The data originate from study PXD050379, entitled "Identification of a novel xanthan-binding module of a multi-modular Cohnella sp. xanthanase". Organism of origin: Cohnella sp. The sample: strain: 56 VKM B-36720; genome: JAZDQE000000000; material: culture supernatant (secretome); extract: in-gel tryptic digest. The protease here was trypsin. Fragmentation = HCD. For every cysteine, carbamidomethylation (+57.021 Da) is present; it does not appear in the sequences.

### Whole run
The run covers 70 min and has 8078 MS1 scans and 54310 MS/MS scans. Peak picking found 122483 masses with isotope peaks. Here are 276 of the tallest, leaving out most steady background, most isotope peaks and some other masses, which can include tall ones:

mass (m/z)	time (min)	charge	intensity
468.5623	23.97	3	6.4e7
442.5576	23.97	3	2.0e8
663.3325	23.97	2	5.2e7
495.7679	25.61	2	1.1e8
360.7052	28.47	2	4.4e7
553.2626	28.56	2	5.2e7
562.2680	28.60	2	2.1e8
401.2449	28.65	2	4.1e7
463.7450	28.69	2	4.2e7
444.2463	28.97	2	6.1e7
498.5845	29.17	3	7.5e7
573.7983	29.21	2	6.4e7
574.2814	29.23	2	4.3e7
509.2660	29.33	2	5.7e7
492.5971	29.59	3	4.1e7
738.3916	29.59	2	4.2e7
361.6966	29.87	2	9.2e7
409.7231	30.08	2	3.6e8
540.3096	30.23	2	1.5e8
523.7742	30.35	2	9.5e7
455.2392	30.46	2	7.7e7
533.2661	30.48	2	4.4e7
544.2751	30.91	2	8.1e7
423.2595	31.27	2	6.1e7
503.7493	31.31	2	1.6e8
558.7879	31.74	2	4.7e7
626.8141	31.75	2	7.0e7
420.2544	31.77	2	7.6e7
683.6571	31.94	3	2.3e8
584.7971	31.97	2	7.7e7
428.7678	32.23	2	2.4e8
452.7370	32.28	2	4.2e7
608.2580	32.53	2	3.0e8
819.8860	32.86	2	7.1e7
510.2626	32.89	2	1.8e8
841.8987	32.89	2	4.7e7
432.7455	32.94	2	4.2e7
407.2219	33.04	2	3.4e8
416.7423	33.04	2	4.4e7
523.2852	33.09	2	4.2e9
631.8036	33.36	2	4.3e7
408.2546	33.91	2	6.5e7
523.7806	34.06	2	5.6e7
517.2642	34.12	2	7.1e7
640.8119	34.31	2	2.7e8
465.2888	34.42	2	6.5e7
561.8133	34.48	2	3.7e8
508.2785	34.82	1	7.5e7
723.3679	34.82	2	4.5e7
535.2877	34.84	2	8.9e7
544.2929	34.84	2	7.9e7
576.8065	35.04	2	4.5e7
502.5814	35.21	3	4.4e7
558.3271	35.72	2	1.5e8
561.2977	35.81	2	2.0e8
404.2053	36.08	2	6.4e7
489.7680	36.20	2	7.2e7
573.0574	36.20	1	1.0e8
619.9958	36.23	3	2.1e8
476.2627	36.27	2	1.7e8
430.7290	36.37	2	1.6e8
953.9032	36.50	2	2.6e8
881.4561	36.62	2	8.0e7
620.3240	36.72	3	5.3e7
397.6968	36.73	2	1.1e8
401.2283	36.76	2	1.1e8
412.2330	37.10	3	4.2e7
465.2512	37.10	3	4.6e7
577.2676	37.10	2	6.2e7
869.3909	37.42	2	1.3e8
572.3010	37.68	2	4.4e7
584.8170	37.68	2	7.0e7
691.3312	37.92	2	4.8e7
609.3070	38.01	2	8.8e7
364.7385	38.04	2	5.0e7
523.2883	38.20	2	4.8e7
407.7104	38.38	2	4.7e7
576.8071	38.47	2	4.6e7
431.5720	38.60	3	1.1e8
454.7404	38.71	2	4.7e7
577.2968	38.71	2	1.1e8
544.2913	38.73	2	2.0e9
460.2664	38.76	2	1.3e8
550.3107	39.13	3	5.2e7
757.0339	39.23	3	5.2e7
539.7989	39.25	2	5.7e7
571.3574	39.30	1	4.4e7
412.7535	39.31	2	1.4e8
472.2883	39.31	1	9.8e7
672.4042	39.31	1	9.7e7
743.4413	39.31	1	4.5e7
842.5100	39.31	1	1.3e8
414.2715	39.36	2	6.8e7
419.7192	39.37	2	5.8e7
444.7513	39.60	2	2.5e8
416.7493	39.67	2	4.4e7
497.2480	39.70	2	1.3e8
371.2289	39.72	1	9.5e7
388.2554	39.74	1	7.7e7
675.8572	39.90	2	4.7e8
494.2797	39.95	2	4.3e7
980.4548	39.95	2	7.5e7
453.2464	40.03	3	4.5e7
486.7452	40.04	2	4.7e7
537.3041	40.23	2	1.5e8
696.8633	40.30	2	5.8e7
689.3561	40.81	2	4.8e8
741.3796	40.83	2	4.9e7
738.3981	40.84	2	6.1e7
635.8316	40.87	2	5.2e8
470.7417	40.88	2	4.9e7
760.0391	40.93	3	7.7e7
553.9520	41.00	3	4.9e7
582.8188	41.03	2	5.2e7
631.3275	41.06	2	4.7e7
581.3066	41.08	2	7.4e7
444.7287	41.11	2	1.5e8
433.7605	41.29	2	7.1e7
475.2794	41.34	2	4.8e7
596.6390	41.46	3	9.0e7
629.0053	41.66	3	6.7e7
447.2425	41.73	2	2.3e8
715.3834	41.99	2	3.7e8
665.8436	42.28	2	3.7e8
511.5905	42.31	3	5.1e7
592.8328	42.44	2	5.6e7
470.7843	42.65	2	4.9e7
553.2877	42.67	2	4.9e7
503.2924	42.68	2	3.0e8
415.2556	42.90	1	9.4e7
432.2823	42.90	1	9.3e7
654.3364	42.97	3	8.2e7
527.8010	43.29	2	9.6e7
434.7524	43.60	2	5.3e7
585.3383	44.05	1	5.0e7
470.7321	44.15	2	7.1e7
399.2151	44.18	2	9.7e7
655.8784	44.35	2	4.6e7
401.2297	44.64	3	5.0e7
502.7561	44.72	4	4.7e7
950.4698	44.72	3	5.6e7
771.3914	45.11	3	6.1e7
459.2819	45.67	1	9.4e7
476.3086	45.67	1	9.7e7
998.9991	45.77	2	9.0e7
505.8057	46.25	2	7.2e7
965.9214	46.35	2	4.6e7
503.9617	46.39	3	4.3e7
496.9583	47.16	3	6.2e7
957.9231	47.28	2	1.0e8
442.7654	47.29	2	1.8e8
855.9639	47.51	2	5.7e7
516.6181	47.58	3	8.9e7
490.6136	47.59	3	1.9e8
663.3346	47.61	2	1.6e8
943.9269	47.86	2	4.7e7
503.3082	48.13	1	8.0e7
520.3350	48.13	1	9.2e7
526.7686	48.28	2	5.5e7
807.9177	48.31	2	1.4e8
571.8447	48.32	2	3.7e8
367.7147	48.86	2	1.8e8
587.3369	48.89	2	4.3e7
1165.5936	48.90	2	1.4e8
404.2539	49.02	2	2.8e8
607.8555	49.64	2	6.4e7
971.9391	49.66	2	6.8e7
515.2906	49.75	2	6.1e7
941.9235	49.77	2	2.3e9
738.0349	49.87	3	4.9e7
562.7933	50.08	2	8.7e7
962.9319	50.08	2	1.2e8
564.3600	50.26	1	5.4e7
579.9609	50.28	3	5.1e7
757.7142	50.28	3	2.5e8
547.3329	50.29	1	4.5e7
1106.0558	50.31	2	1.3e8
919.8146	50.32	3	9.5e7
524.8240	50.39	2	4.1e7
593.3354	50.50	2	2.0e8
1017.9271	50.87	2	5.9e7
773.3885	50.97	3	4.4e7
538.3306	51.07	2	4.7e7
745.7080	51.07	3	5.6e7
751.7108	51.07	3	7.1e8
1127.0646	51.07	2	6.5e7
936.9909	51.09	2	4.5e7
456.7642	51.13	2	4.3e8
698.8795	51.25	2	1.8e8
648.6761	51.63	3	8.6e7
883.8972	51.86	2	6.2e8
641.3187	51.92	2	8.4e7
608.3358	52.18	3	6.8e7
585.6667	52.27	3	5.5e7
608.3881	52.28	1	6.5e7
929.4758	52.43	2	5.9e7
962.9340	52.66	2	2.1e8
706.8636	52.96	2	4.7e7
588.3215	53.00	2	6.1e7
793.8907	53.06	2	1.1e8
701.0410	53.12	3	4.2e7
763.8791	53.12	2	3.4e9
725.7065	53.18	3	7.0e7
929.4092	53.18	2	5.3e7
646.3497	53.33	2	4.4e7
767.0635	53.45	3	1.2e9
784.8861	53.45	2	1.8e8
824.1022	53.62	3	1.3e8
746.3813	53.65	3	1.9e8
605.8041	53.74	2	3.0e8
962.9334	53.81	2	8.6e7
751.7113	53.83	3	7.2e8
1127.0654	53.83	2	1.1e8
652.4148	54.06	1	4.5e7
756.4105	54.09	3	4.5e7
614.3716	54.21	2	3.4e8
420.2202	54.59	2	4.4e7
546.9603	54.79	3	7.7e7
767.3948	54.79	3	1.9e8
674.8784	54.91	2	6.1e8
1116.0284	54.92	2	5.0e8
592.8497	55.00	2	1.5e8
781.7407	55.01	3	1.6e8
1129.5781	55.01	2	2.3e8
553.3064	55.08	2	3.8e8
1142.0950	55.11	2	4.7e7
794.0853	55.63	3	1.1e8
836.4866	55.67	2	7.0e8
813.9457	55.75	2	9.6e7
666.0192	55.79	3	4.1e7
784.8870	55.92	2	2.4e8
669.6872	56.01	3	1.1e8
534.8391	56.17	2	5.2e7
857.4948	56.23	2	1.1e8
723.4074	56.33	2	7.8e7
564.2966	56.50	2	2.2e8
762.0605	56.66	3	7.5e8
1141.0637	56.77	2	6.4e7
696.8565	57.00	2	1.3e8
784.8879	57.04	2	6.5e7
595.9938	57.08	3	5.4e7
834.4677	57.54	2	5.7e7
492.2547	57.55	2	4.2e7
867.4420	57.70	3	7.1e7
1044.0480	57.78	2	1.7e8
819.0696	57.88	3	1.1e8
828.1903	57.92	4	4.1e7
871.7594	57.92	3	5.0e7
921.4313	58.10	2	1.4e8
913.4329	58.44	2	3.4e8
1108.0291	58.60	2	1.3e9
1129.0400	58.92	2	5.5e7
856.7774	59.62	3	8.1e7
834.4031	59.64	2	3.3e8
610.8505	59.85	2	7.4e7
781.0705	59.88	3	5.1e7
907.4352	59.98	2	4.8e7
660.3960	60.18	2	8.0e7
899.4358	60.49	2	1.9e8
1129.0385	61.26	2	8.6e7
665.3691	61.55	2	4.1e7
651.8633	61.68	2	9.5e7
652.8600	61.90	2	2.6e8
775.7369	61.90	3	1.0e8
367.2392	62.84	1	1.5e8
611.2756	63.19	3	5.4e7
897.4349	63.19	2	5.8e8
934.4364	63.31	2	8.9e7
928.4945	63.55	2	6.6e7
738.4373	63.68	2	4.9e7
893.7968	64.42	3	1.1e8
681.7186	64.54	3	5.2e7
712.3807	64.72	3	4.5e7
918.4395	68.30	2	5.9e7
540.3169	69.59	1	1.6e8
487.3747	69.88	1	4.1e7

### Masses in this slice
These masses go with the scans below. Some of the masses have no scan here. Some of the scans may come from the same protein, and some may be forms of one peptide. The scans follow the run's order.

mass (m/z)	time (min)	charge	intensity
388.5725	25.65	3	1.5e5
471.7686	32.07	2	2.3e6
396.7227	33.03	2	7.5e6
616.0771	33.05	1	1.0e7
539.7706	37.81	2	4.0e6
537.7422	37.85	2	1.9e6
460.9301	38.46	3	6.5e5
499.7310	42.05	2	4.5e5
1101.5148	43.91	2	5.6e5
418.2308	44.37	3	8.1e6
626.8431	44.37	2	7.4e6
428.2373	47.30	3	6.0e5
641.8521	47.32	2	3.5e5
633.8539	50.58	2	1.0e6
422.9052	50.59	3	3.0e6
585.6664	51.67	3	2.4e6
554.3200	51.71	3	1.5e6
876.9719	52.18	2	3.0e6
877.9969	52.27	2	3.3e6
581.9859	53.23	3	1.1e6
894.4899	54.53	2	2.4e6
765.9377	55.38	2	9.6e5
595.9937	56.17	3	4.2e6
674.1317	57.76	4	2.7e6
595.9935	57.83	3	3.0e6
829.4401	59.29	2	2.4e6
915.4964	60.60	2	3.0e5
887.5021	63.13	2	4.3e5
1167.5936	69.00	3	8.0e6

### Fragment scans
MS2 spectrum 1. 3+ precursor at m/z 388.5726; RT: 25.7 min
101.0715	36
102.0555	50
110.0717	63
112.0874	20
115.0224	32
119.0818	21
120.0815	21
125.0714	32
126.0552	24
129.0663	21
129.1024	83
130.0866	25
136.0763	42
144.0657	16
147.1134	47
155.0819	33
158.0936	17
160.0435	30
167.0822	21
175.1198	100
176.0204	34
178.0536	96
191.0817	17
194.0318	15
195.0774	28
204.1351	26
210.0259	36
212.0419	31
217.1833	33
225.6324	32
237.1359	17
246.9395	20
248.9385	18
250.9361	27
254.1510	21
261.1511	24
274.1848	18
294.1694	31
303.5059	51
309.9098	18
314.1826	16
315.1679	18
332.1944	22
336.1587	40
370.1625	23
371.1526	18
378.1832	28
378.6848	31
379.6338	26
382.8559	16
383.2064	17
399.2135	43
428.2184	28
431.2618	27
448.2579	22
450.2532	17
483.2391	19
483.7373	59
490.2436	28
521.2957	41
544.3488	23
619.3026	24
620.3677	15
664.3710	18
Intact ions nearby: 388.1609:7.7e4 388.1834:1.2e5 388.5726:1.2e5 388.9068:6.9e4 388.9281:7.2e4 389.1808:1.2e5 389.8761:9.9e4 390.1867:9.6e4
Fragment annotation: imm(Q) at 101.0715, imm(H) at 110.0717, imm(R-NH3) at 112.0874, y1-H2O at 129.1024, y1-NH3 at 130.0866, y1 at 147.1134, y2 at 204.1351, b4(2+) at 225.6324, b5(2+) at 261.1511, b2 at 294.1694, y3-H2O at 314.1826, y3-NH3 at 315.1679, y3 at 332.1944, y4 at 431.2618, b4 at 450.2532, b5 at 521.2957, y5 at 544.3488, b6 at 620.3677
Peptide call: RHVGAVLVQGK
Estimated confidence: almost certain

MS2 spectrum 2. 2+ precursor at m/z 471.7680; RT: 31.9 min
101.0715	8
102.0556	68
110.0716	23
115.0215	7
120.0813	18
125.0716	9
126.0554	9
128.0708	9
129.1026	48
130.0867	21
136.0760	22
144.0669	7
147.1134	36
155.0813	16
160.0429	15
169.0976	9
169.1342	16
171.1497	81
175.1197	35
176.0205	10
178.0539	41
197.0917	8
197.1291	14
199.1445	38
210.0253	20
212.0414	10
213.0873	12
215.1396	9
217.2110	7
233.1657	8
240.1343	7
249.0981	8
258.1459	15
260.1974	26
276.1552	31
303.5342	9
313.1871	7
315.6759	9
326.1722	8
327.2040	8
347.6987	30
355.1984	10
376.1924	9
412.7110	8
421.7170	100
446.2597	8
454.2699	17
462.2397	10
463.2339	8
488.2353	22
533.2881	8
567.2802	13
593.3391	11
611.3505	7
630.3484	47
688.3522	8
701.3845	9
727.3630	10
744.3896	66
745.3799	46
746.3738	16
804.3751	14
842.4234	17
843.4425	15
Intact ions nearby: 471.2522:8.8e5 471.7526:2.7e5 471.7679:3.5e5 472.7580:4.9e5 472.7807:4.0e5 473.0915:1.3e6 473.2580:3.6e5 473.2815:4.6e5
Fragment annotation: imm(E) at 102.0556, y1-H2O at 129.1026, y1-NH3 at 130.0867, y1 at 147.1134, a2 at 171.1497, b2 at 199.1445, y2-H2O at 258.1459, y2 at 276.1552, b3 at 313.1871, y6(2+) at 315.6759, PSGL internal at 355.1984, y4 at 446.2597, y5 at 533.2881, y6 at 630.3484, y7-NH3 at 727.3630, y7 at 744.3896
Peptide call: VVNPSGLEK
Estimated confidence: almost certain

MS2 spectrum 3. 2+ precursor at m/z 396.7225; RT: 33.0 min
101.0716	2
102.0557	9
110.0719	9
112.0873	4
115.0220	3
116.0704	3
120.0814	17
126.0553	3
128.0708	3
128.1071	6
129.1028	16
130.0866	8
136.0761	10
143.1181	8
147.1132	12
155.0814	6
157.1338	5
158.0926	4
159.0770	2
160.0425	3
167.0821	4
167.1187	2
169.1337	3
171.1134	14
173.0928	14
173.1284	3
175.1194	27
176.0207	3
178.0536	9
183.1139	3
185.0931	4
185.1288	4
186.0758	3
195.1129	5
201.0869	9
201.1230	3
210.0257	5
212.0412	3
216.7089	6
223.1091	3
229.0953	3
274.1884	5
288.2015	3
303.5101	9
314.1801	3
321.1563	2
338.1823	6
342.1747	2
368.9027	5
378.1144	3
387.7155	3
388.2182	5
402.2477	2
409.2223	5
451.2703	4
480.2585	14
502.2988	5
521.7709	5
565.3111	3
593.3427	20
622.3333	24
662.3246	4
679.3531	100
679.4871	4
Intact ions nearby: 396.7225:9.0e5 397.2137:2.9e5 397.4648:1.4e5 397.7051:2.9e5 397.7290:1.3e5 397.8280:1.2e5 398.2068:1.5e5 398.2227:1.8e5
Fragment annotation: imm(R-NH3) at 112.0873, imm(Y) at 136.0761, a2 at 143.1181, y1-NH3 at 158.0926, b2 at 171.1134, y1 at 175.1194, GGN internal at 229.0953, y2-NH3 at 321.1563, y2 at 338.1823, b4 at 342.1747, precursor-H2O(2+) at 387.7155, y3 at 451.2703, y4 at 565.3111, y5 at 622.3333, y6-NH3 at 662.3246, y6 at 679.3531
Peptide call: IGGNLYR
Estimated confidence: almost certain

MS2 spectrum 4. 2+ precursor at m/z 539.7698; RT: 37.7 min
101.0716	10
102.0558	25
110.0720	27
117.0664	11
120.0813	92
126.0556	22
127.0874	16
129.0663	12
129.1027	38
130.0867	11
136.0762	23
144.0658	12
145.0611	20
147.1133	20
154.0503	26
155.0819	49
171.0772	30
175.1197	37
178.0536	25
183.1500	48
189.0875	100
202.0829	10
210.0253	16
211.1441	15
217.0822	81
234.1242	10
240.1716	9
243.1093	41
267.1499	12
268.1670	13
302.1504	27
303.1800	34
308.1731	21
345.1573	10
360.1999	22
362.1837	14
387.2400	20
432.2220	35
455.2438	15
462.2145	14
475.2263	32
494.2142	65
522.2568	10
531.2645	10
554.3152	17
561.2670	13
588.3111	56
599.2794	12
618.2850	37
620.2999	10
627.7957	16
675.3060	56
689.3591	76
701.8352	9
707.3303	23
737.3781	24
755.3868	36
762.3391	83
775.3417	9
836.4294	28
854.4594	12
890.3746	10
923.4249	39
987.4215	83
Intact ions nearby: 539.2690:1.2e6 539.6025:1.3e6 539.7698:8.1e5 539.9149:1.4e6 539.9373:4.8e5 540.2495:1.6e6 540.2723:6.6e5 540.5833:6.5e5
Fragment annotation: a2 at 101.0716, imm(F) at 120.0813, b2 at 129.0663, y1 at 175.1197, b3 at 243.1093, y3 at 360.1999, y4 at 475.2263, y5 at 588.3111, y6 at 689.3591, y7 at 836.4294
Peptide call: AGNFTLDANR
Estimated confidence: almost certain

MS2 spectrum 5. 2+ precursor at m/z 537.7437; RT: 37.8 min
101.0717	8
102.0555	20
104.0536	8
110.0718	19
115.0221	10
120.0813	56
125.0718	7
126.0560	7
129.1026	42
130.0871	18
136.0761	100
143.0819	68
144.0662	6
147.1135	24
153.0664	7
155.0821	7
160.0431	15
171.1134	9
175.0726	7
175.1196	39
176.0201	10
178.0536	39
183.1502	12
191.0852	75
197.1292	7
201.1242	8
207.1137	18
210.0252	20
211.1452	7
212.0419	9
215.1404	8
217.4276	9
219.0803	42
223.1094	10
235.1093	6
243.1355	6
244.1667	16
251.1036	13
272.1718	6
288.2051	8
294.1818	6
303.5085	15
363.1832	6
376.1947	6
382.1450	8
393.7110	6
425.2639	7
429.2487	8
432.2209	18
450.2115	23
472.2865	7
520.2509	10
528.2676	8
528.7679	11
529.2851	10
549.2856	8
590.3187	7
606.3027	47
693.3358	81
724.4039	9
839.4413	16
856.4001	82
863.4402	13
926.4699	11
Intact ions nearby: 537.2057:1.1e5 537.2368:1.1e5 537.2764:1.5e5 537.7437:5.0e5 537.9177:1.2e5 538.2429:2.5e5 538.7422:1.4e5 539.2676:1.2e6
Fragment annotation: imm(M) at 104.0536, imm(Y) at 136.0761, y1 at 175.1196, a2 at 191.0852, b2 at 219.0803, YS-CO internal at 223.1094, YS internal at 251.1036, y3 at 363.1832, b3 at 382.1450, y4 at 450.2115, y5 at 549.2856, y6 at 606.3027, y7 at 693.3358, y8 at 856.4001
Peptide call: SMYSGVSGMR
Estimated confidence: almost certain

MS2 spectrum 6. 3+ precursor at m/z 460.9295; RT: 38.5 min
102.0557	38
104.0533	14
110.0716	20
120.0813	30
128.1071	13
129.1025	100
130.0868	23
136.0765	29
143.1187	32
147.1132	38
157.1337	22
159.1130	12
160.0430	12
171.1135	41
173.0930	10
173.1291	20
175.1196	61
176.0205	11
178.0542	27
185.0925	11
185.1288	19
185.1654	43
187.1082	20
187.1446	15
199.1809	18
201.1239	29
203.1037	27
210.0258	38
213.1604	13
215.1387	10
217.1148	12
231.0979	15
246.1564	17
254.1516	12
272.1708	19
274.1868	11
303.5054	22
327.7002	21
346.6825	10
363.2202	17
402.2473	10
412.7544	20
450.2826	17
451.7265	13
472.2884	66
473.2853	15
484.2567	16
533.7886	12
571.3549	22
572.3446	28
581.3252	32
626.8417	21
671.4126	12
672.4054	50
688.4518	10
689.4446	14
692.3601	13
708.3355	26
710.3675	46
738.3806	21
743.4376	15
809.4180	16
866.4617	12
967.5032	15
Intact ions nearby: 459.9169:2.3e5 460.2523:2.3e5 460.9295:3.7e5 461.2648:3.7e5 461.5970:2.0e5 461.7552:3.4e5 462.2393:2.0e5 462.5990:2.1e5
Fragment annotation: imm(E) at 102.0557, imm(M) at 104.0533, imm(F) at 120.0813, y1-H2O at 129.1025, y1-NH3 at 130.0868, y1 at 147.1132, b7-NH3(2+) at 327.7002, y5-H2O(2+) at 346.6825, y3 at 450.2826, y8(2+) at 484.2567, y9(2+) at 533.7886, b6 at 572.3446, y4 at 581.3252, y11(2+) at 626.8417, b7 at 671.4126, y5-H2O at 692.3601, y5 at 710.3675, y7 at 866.4617, y8 at 967.5032
Peptide call: KSVVTGVEMFRK
Estimated confidence: almost certain

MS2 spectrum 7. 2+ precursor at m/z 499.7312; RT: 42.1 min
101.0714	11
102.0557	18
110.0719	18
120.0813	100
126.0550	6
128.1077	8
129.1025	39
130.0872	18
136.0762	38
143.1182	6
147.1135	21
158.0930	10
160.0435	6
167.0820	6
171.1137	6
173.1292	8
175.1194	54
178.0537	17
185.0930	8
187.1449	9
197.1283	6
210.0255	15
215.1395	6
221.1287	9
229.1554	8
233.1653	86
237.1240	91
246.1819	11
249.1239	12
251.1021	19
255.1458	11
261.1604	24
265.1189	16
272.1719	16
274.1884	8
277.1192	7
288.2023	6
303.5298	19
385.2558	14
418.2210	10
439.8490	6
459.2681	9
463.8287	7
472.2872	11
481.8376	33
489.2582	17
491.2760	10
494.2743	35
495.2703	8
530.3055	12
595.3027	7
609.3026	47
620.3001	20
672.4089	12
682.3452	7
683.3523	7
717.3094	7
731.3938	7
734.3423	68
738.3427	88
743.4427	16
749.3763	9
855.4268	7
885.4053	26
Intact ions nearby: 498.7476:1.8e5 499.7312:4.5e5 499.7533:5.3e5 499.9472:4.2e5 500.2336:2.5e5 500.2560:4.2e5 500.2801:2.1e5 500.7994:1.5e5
Fragment annotation: imm(Y) at 136.0762, y1-NH3 at 158.0930, y1 at 175.1194, a2 at 237.1240, b2 at 265.1189, y3 at 418.2210, y4 at 489.2582, y5 at 620.3001, y6-NH3 at 717.3094, y6 at 734.3423
Peptide call: TYNMAGWR
Estimated confidence: almost certain

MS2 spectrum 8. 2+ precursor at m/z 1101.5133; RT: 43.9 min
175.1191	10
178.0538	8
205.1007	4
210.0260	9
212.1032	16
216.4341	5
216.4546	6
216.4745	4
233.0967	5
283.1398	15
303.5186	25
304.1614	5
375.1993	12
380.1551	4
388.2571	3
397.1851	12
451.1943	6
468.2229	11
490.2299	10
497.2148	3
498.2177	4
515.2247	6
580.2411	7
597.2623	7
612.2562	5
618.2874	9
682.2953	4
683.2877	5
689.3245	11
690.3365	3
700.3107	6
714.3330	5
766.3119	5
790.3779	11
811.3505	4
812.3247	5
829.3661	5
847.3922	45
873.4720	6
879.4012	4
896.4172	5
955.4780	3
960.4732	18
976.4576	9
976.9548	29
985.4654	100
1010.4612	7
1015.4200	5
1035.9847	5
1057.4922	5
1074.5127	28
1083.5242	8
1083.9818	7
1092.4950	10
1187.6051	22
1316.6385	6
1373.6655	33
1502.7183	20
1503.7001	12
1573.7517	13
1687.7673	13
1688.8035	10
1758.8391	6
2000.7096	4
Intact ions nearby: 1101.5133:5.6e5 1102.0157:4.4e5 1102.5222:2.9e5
Fragment annotation: y1 at 175.1191, a2 at 205.1007, PN internal at 212.1032, b2 at 233.0967, PNA internal at 283.1398, y2 at 304.1614, y3 at 375.1993, PNAN internal at 397.1851, PNANA internal at 468.2229, y4 at 490.2299, b5-H2O at 497.2148, b5 at 515.2247, PNANAE internal at 597.2623, b6-NH3 at 612.2562, y5 at 618.2874, b7-H2O at 682.2953, b7-NH3 at 683.2877, y6 at 689.3245, b7 at 700.3107, y7 at 790.3779, b8-H2O at 811.3505, b8-NH3 at 812.3247, b8 at 829.3661, y8 at 847.3922, y9 at 960.4732, y19-H2O(2+) at 976.4576, y19-NH3(2+) at 976.9548, y19(2+) at 985.4654, b10 at 1015.4200, y20(2+) at 1035.9847, y10-NH3 at 1057.4922, y10 at 1074.5127, precursor-H2O(2+) at 1092.4950, y11 at 1187.6051, y12 at 1316.6385, y13 at 1373.6655, y14 at 1502.7183, y15 at 1573.7517, y16 at 1687.7673, y17 at 1758.8391
Peptide call: MTPNANAEGELNLGTAQDAER
Estimated confidence: almost certain

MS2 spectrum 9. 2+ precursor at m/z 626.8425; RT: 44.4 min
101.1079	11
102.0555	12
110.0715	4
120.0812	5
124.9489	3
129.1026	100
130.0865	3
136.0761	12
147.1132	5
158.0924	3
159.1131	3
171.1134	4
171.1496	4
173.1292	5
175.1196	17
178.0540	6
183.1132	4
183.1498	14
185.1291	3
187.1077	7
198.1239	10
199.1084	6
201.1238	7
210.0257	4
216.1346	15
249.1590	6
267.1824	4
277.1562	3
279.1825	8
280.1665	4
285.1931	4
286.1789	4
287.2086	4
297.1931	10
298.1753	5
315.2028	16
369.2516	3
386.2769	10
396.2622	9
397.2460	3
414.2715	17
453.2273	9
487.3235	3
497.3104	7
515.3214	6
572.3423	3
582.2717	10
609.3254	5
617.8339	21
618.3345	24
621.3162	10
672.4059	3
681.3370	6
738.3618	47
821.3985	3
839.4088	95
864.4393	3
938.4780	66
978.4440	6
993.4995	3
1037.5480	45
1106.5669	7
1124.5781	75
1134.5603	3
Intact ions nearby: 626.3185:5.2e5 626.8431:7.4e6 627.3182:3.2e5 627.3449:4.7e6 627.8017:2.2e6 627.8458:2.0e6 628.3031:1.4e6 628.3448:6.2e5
Relative to scan 6, the neutral mass is about 128.10 Da lighter. Recurring here: that scan's b6. Moved by the same mass: scan 6's y4 to 453.2273 (y3 here), y5 to 582.2717 (y4 here), y7 to 738.3618 (y6 here), y8 to 839.4088 (y7 here).
Fragment annotation: a1 at 101.1079, imm(E) at 102.0555, imm(F) at 120.0812, y1-NH3 at 158.0924, SV-CO internal at 159.1131, VT-CO internal at 173.1292, y1 at 175.1196, VT-H2O internal at 183.1132, SV internal at 187.1077, b2-H2O at 198.1239, b2-NH3 at 199.1084, VT internal at 201.1238, b2 at 216.1346, b5-H2O(2+) at 249.1590, SVV internal at 286.1789, a3 at 287.2086, b3-H2O at 297.1931, b3-NH3 at 298.1753, b3 at 315.2028, a4 at 386.2769, b4-H2O at 396.2622, b4-NH3 at 397.2460, b4 at 414.2715, y3 at 453.2273, a5 at 487.3235, b5-H2O at 497.3104, b5 at 515.3214, b6 at 572.3423, y4 at 582.2717, precursor-H2O(2+) at 617.8339, precursor-H2O(2+)+i at 618.3345, y5 at 681.3370, y6 at 738.3618, y7-H2O at 821.3985, y7 at 839.4088, y8 at 938.4780, y9 at 1037.5480, y10-H2O at 1106.5669, y10 at 1124.5781
Peptide call: KSVVTGVEMFR
Estimated confidence: almost certain

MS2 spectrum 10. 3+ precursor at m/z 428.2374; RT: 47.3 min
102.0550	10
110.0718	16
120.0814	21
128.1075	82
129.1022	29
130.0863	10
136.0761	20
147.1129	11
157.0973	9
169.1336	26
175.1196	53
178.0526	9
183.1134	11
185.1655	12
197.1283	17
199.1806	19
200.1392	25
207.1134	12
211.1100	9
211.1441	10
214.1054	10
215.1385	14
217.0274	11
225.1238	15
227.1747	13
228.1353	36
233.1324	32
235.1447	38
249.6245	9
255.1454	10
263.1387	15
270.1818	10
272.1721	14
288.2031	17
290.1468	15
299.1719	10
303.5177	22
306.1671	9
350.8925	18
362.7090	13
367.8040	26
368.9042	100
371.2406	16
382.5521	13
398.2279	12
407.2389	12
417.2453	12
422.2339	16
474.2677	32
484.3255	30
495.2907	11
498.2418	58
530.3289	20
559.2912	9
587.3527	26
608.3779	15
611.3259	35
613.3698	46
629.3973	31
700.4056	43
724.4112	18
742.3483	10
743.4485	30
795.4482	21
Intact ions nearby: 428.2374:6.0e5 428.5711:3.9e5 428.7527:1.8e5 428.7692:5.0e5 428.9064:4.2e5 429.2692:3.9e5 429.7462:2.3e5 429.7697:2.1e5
Fragment annotation: imm(H) at 110.0718, y1 at 175.1196, b2-CH4SO at 197.1283, y3(2+) at 214.1054, a2 at 233.1324, y4(2+) at 249.6245, y2 at 290.1468, NIA internal at 299.1719, y8(3+) at 303.5177, y5(2+) at 306.1671, y6(2+) at 362.7090, y7(2+) at 398.2279, precursor-H2O(3+) at 422.2339, b5-CH4SO at 495.2907, y4 at 498.2418, b5 at 559.2912, b6-CH4SO at 608.3779, y5 at 611.3259, y6 at 724.4112, y7 at 795.4482
Peptide call: M(+15.99)LNIALIAHDR
Estimated confidence: almost certain

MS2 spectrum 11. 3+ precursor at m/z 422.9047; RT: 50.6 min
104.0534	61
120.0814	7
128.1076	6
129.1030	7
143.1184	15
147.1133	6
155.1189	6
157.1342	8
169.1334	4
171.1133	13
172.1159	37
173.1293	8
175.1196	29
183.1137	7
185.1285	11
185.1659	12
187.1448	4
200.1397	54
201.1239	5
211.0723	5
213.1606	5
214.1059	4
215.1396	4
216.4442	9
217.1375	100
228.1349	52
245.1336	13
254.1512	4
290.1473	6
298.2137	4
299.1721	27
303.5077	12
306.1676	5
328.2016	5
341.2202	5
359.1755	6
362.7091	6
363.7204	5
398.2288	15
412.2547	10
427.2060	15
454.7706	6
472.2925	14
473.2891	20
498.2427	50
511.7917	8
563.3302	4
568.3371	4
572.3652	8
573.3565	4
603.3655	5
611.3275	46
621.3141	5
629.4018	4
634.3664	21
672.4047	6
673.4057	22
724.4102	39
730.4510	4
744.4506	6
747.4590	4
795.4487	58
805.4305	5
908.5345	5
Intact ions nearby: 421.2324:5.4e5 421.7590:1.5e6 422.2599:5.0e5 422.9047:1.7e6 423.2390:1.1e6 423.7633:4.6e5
Against scan 10, the neutral mass is about 16.00 Da lighter. The peaks in common include that scan's y3(2+), y4, y5, y5(2+), y6, y6(2+), y7 and y7(2+).
Fragment annotation: imm(M) at 104.0534, IA-CO internal at 157.1342, y1 at 175.1196, IA internal at 185.1285, LN-CO internal at 200.1397, y3(2+) at 214.1059, a2 at 217.1375, LN internal at 228.1349, b2 at 245.1336, y2 at 290.1473, IAL internal at 298.2137, NIA internal at 299.1721, y5(2+) at 306.1676, LNI internal at 341.2202, b3 at 359.1755, y6(2+) at 362.7091, y7(2+) at 398.2288, LNIA internal at 412.2547, y3 at 427.2060, y8(2+) at 454.7706, y4 at 498.2427, y9(2+) at 511.7917, y10(2+) at 568.3371, y5 at 611.3275, y6 at 724.4102, y7 at 795.4487, y8 at 908.5345
Peptide call: MLNIALIAHDR
Estimated confidence: almost certain

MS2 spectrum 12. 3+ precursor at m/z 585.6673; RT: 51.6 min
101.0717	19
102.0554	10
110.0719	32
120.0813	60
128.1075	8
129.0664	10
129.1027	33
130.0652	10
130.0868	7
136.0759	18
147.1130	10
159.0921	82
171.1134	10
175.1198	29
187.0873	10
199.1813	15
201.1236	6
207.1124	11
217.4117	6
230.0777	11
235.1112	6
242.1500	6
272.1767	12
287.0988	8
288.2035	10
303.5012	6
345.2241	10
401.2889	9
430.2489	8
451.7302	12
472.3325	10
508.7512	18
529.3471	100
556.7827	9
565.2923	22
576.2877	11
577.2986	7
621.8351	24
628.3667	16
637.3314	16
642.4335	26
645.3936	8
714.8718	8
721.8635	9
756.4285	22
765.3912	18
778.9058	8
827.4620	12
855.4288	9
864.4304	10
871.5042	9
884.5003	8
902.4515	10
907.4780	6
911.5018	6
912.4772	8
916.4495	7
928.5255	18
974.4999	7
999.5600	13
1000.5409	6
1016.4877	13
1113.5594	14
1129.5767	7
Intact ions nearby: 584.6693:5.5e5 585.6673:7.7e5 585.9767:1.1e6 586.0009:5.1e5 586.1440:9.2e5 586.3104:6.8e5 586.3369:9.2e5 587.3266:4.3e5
Fragment annotation: no ion series assigned
Peptide call: none found

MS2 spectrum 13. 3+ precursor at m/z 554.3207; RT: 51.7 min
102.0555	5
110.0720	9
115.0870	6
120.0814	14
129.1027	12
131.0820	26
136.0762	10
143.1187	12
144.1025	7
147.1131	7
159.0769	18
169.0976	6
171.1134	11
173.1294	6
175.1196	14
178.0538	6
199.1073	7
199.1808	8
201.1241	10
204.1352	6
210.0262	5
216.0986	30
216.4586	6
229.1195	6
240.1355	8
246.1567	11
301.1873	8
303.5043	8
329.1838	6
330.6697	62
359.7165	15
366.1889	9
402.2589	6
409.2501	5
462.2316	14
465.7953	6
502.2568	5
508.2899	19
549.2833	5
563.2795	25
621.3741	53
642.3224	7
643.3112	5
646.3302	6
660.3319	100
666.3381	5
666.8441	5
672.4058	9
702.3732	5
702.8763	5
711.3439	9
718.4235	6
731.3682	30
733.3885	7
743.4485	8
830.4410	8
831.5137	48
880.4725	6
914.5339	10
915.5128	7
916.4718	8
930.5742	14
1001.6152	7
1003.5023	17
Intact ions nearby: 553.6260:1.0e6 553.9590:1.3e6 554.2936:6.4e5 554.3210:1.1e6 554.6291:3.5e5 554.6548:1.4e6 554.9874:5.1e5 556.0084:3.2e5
Fragment annotation: no ion series assigned
Peptide call: no reliable match

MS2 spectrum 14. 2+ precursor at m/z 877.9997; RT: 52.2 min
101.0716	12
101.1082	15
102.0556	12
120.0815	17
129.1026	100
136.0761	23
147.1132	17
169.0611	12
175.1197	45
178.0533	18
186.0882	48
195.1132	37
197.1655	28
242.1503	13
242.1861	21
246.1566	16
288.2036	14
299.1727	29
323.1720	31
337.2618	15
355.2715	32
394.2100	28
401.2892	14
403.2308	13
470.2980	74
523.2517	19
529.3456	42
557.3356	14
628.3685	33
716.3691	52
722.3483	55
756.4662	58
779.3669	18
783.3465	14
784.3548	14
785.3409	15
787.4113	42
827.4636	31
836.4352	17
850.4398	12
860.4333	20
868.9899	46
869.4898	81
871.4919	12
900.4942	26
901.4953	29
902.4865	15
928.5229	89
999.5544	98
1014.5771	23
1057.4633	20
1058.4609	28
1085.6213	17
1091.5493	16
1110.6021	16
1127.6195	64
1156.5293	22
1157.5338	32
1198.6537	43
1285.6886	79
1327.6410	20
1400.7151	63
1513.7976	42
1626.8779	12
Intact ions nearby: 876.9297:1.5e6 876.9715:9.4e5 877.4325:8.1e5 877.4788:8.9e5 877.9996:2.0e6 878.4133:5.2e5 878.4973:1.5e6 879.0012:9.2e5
Fragment annotation: no ion series assigned
Peptide call: unassigned

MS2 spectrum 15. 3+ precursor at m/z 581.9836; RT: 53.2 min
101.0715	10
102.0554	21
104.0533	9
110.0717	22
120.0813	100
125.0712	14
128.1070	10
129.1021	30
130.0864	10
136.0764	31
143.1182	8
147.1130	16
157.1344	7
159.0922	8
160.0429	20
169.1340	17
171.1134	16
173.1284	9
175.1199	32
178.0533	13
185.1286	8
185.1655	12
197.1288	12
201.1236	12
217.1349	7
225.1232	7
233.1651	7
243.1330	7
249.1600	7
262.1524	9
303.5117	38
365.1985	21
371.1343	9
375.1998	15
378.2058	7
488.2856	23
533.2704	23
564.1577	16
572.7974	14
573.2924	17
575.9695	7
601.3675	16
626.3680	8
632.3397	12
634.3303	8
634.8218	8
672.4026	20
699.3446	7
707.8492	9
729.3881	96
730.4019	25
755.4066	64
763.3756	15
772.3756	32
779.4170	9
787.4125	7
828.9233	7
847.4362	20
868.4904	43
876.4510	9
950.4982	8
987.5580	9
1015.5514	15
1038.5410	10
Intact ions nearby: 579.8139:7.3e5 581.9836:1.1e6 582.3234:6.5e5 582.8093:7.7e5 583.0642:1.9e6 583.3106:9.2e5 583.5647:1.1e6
Fragment annotation: imm(E) at 102.0554, imm(F) at 120.0813, y1 at 175.1199, y7(2+) at 365.1985, b7(2+) at 378.2058, y5 at 533.2704, b6 at 626.3680, y6 at 632.3397, y7 at 729.3881, b7 at 755.4066, b8 at 868.4904, y8 at 876.4510, a9 at 987.5580, b9 at 1015.5514
Peptide call: VRGDVVEIFPVSVGDR
Estimated confidence: highly likely

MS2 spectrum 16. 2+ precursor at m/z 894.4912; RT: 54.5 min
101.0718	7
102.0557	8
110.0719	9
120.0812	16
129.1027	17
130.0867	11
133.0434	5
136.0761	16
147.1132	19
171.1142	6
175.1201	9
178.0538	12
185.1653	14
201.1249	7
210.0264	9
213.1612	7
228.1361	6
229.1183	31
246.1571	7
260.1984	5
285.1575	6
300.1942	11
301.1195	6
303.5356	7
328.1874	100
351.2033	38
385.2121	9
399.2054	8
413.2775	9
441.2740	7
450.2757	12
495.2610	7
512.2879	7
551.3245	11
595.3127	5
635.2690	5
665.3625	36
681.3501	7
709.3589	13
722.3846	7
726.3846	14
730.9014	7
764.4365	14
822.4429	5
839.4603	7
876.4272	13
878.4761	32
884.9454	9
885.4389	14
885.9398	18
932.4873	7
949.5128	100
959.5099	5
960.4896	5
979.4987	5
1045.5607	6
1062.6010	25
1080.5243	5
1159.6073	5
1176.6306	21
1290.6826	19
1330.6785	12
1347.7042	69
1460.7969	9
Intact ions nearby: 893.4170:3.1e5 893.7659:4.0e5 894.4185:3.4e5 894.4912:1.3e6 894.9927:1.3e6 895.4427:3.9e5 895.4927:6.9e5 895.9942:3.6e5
Fragment annotation: imm(F) at 120.0812, y1-H2O at 129.1027, y1-NH3 at 130.0867, y1 at 147.1132, IG internal at 171.1142, VI-CO internal at 185.1653, a2 at 201.1249, VI internal at 213.1612, NI internal at 228.1361, b2 at 229.1183, IGN internal at 285.1575, a3 at 300.1942, b3 at 328.1874, y3 at 351.2033, DVIG internal at 385.2121, a4 at 413.2775, b4 at 441.2740, y4 at 450.2757, y5 at 551.3245, b6-NH3 at 595.3127, y6 at 665.3625, b7-NH3 at 709.3589, y14-NH3(2+) at 722.3846, b7 at 726.3846, y14(2+) at 730.9014, y7 at 764.4365, b8-NH3 at 822.4429, b8 at 839.4603, y8 at 878.4761, y9-NH3 at 932.4873, y9 at 949.5128, y10-NH3 at 1045.5607, y10 at 1062.6010, y11-NH3 at 1159.6073, y11 at 1176.6306, y12 at 1290.6826, y13-NH3 at 1330.6785, y13 at 1347.7042, y14 at 1460.7969
Peptide call: LDVIGNNIANVNTVGFK
Estimated confidence: almost certain

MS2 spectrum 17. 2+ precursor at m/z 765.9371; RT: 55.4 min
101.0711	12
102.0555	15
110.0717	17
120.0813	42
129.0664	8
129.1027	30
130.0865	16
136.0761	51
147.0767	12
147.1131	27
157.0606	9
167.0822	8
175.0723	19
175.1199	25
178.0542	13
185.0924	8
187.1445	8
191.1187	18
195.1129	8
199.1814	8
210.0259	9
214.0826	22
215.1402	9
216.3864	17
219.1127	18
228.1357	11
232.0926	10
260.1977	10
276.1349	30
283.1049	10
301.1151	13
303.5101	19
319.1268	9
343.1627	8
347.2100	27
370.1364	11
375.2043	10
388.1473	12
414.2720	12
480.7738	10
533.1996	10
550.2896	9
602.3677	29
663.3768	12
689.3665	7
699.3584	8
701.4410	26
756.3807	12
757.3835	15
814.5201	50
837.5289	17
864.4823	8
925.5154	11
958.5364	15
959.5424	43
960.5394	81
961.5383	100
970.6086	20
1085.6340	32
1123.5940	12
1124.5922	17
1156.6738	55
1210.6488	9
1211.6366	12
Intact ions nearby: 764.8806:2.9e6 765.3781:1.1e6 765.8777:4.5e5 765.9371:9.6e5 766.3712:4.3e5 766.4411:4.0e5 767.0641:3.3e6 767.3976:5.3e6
Fragment annotation: imm(F) at 120.0813, y1 at 175.1199, a2 at 191.1187, b2 at 219.1127, AGV internal at 228.1357, b3 at 276.1349, GVAD internal at 343.1627, a4 at 347.2100, b4 at 375.2043, y6 at 602.3677, b8-H2O at 699.3584, y7 at 701.4410, y8 at 814.5201, y10 at 970.6086, y11 at 1085.6340, y12 at 1156.6738
Peptide call: FAGVADGVIVGSAIVR
Estimated confidence: almost certain

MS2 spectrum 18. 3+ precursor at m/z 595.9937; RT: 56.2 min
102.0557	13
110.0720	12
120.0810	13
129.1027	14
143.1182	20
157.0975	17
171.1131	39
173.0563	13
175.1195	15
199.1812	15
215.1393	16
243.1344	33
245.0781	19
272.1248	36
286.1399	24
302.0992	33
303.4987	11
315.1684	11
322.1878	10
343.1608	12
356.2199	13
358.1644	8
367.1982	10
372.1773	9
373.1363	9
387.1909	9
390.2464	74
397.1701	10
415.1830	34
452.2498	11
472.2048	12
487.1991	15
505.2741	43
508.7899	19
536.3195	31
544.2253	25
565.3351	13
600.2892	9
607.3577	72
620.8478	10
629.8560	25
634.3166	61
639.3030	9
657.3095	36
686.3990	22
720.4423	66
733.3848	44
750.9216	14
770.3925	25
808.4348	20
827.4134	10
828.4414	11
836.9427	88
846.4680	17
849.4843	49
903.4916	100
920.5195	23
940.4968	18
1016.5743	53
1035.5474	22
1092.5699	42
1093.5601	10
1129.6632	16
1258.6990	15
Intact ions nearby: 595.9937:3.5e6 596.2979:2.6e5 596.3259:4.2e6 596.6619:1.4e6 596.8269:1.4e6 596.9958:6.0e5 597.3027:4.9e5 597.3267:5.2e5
Fragment annotation: no ion series assigned
Peptide call: none found

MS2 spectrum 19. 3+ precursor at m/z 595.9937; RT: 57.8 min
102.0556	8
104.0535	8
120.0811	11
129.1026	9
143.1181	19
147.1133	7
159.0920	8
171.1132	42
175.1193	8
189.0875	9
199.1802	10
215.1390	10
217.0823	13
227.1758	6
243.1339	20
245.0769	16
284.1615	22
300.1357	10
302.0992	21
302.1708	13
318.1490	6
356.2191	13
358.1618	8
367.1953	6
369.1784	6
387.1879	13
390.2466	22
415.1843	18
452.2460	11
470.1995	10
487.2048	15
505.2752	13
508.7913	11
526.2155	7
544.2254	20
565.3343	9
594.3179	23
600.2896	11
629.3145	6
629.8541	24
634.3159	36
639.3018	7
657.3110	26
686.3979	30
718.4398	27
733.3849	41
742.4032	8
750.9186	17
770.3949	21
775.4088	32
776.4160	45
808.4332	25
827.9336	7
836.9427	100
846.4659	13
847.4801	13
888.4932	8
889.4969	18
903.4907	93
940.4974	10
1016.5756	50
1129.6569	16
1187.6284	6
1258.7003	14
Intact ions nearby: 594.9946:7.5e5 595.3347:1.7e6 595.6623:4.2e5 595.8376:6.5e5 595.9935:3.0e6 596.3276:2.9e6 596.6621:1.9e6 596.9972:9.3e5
Fragment annotation: no ion series assigned
Peptide call: no confident match

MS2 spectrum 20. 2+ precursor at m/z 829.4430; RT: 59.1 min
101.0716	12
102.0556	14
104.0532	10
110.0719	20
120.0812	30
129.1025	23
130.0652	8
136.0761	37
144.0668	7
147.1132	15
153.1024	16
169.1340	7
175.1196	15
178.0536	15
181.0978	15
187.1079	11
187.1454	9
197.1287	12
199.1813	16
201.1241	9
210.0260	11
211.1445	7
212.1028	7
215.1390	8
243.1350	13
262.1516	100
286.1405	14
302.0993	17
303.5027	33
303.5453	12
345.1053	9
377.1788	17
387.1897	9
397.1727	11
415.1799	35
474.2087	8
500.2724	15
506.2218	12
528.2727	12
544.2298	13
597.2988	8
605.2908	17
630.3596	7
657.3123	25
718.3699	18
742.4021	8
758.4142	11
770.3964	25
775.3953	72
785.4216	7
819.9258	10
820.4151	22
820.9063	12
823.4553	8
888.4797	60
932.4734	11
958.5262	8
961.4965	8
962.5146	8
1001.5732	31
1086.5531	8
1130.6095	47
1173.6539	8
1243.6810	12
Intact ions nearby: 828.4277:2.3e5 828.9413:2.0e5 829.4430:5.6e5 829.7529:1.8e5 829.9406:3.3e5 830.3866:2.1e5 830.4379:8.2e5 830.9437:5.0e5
Fragment annotation: no ion series assigned
Peptide call: unassigned

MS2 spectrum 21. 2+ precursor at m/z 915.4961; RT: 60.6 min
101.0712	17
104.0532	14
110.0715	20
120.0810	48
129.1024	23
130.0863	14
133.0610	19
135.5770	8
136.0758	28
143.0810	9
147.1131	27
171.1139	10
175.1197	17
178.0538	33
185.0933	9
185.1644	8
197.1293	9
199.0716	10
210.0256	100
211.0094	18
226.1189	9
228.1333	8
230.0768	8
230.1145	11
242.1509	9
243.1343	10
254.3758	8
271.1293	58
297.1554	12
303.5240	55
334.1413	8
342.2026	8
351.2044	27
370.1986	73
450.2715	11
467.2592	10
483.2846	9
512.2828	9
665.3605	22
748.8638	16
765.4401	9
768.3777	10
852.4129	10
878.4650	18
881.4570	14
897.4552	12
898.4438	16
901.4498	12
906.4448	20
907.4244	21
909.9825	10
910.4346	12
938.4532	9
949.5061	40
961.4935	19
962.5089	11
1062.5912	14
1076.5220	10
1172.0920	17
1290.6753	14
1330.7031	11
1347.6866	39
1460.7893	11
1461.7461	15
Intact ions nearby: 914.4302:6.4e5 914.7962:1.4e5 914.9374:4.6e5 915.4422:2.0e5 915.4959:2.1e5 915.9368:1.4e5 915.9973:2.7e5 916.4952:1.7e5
Compared with scan 16, this peptide measures about 42.01 Da heavier. Shared peaks include that scan's y4, y6, y8, y9, y10, y12, y13 and y14. Shifted by that mass: that scan's b2 to 271.1293, b3 to 370.1986, b4 to 483.2846, b7 to 768.3777, b8 to 881.4570.
Fragment annotation: imm(F) at 120.0810, y1-H2O at 129.1024, y1-NH3 at 130.0863, y1 at 147.1131, IG internal at 171.1139, NI internal at 228.1333, a2 at 243.1343, b2 at 271.1293, a3 at 342.2026, y3 at 351.2044, b3 at 370.1986, y4 at 450.2715, b4 at 483.2846, y6 at 665.3605, b7 at 768.3777, y8 at 878.4650, b8 at 881.4570, y9 at 949.5061, y10 at 1062.5912, y12 at 1290.6753, y13 at 1347.6866, y14 at 1460.7893, b14-H2O at 1461.7461
Peptide call: (+42.01)-LDVIGNNIANVNTVGFK
Estimated confidence: highly likely

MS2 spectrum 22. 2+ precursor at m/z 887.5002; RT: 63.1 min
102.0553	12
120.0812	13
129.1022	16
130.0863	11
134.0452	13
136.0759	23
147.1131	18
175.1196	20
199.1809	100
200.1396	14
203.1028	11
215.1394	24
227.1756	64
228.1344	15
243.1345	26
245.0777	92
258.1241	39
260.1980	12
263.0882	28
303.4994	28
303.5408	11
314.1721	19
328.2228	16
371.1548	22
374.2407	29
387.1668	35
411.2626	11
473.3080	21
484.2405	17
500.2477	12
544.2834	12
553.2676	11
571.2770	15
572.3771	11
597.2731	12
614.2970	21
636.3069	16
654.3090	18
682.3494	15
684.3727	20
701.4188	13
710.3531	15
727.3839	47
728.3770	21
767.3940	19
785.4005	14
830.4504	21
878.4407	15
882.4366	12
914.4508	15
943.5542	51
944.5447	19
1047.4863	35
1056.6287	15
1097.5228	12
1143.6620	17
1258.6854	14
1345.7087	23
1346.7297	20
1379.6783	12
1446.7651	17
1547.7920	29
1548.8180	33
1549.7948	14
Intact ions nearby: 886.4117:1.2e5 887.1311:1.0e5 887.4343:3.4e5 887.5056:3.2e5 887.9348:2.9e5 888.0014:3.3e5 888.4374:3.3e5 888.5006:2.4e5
Fragment annotation: imm(E) at 102.0553, y1-H2O at 129.1022, y1-NH3 at 130.0863, y1 at 147.1131, a2 at 199.1809, b2 at 227.1756, y2 at 260.1980, b3 at 328.2228, y3 at 374.2407, b4-H2O at 411.2626, y4 at 473.3080, y5 at 572.3771, y6 at 701.4188, y7 at 830.4504, y8 at 943.5542, y9 at 1056.6287, y10 at 1143.6620, y11 at 1258.6854, y12 at 1345.7087, y13 at 1446.7651
Peptide call: IITTSDSILEEVVNLK
Estimated confidence: almost certain

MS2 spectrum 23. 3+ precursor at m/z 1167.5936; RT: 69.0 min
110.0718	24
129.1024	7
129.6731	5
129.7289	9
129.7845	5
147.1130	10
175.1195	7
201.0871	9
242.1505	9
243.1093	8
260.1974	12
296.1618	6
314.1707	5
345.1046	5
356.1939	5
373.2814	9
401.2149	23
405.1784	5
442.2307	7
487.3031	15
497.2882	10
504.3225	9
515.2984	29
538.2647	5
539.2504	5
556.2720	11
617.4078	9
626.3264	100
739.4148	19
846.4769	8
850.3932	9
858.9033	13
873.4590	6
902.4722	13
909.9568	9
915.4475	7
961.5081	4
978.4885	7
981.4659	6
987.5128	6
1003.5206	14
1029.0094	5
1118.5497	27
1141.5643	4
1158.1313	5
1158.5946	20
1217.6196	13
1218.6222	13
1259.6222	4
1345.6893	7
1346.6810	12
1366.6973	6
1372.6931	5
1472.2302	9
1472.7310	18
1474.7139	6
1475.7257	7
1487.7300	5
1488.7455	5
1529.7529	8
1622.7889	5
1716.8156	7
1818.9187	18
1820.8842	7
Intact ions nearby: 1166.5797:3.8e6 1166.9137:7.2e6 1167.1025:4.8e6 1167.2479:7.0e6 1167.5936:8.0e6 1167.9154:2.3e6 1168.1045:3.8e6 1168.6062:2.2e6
Fragment annotation: y1 at 175.1195, b2 at 201.0871, b3-H2O at 296.1618, b3 at 314.1707, LQN internal at 356.1939, y3 at 401.2149, FEQ internal at 405.1784, b4 at 442.2307, b5-H2O at 538.2647, b5-NH3 at 539.2504, b5 at 556.2720, y5 at 626.3264, y6 at 739.4148, y7 at 902.4722, y8 at 1003.5206, y9 at 1118.5497, y10 at 1217.6196, y10+i at 1218.6222, y11 at 1345.6893, y11+i at 1346.6810, y12 at 1474.7139, y12+i at 1475.7257
Peptide call: EALQNPDGPWADKIVELFEQVDTYIPQPER picked at isotope +3
Estimated confidence: more likely than not
Other candidates: EALQNPDGPWADKIVELFEQ(+0.98)VDTYIPQPER picked at isotope +2, less likely

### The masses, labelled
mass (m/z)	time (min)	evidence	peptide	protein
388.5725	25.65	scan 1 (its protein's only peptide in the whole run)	RHVGAVLVQGK	dCMP deaminase family protein (A0ABT6TIP5) (rests on one peptide)
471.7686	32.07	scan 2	VVNPSGLEK	flgG
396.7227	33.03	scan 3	IGGNLYR	flgG
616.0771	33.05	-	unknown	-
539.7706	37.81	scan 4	AGNFTLDANR	flgG
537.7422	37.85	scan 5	SMYSGVSGMR	flgG
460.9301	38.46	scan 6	KSVVTGVEMFRK	tuf
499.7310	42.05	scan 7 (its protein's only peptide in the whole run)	TYNMAGWR	Aminotransferase (A0A3D9IB42) (rests on one peptide)
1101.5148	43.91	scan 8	MTPNANAEGELNLGTAQDAER	flgG
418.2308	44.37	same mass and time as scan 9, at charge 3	KSVVTGVEMFR	tuf
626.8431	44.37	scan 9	KSVVTGVEMFR	tuf
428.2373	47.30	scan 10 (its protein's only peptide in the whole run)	M(+15.99)LNIALIAHDR	mgsA (rests on one peptide)
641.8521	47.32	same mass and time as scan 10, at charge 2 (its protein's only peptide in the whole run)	M(+15.99)LNIALIAHDR	mgsA (rests on one peptide)
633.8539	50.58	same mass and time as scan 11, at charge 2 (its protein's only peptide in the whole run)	MLNIALIAHDR	mgsA (rests on one peptide)
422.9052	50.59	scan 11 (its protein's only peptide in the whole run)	MLNIALIAHDR	mgsA (rests on one peptide)
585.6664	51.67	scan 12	unknown	-
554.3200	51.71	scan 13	unknown	-
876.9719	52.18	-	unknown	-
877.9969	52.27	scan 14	unknown	-
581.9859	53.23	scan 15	VRGDVVEIFPVSVGDR	uvrB
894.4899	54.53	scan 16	LDVIGNNIANVNTVGFK	flgG
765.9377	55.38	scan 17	FAGVADGVIVGSAIVR	trpA
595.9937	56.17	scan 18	unknown	-
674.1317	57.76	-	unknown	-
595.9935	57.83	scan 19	unknown	-
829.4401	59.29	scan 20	unknown	-
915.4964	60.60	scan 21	(+42.01)-LDVIGNNIANVNTVGFK	flgG
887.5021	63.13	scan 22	IITTSDSILEEVVNLK	flgG
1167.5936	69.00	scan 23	EALQNPDGPWADKIVELFEQVDTYIPQPER picked at isotope +3 (uncertain)	tuf

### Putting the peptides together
- Scans 2, 3, 4, 5, 8, 16, 21 and 22: 7 peptides of Flagellar hook protein FlgE (flgG, A0ABT6THA3, Cohnella hashimotonis). These scans cover residues 4-13, 19-35, 119-128, 185-221 and 258-273 of its 274 residues.
- Scans 6, 9 and 23: 3 peptides of Elongation factor Tu (tuf, A0ABT6T976, Cohnella hashimotonis). These scans cover residues 177-206 and 255-266 of its 396 residues.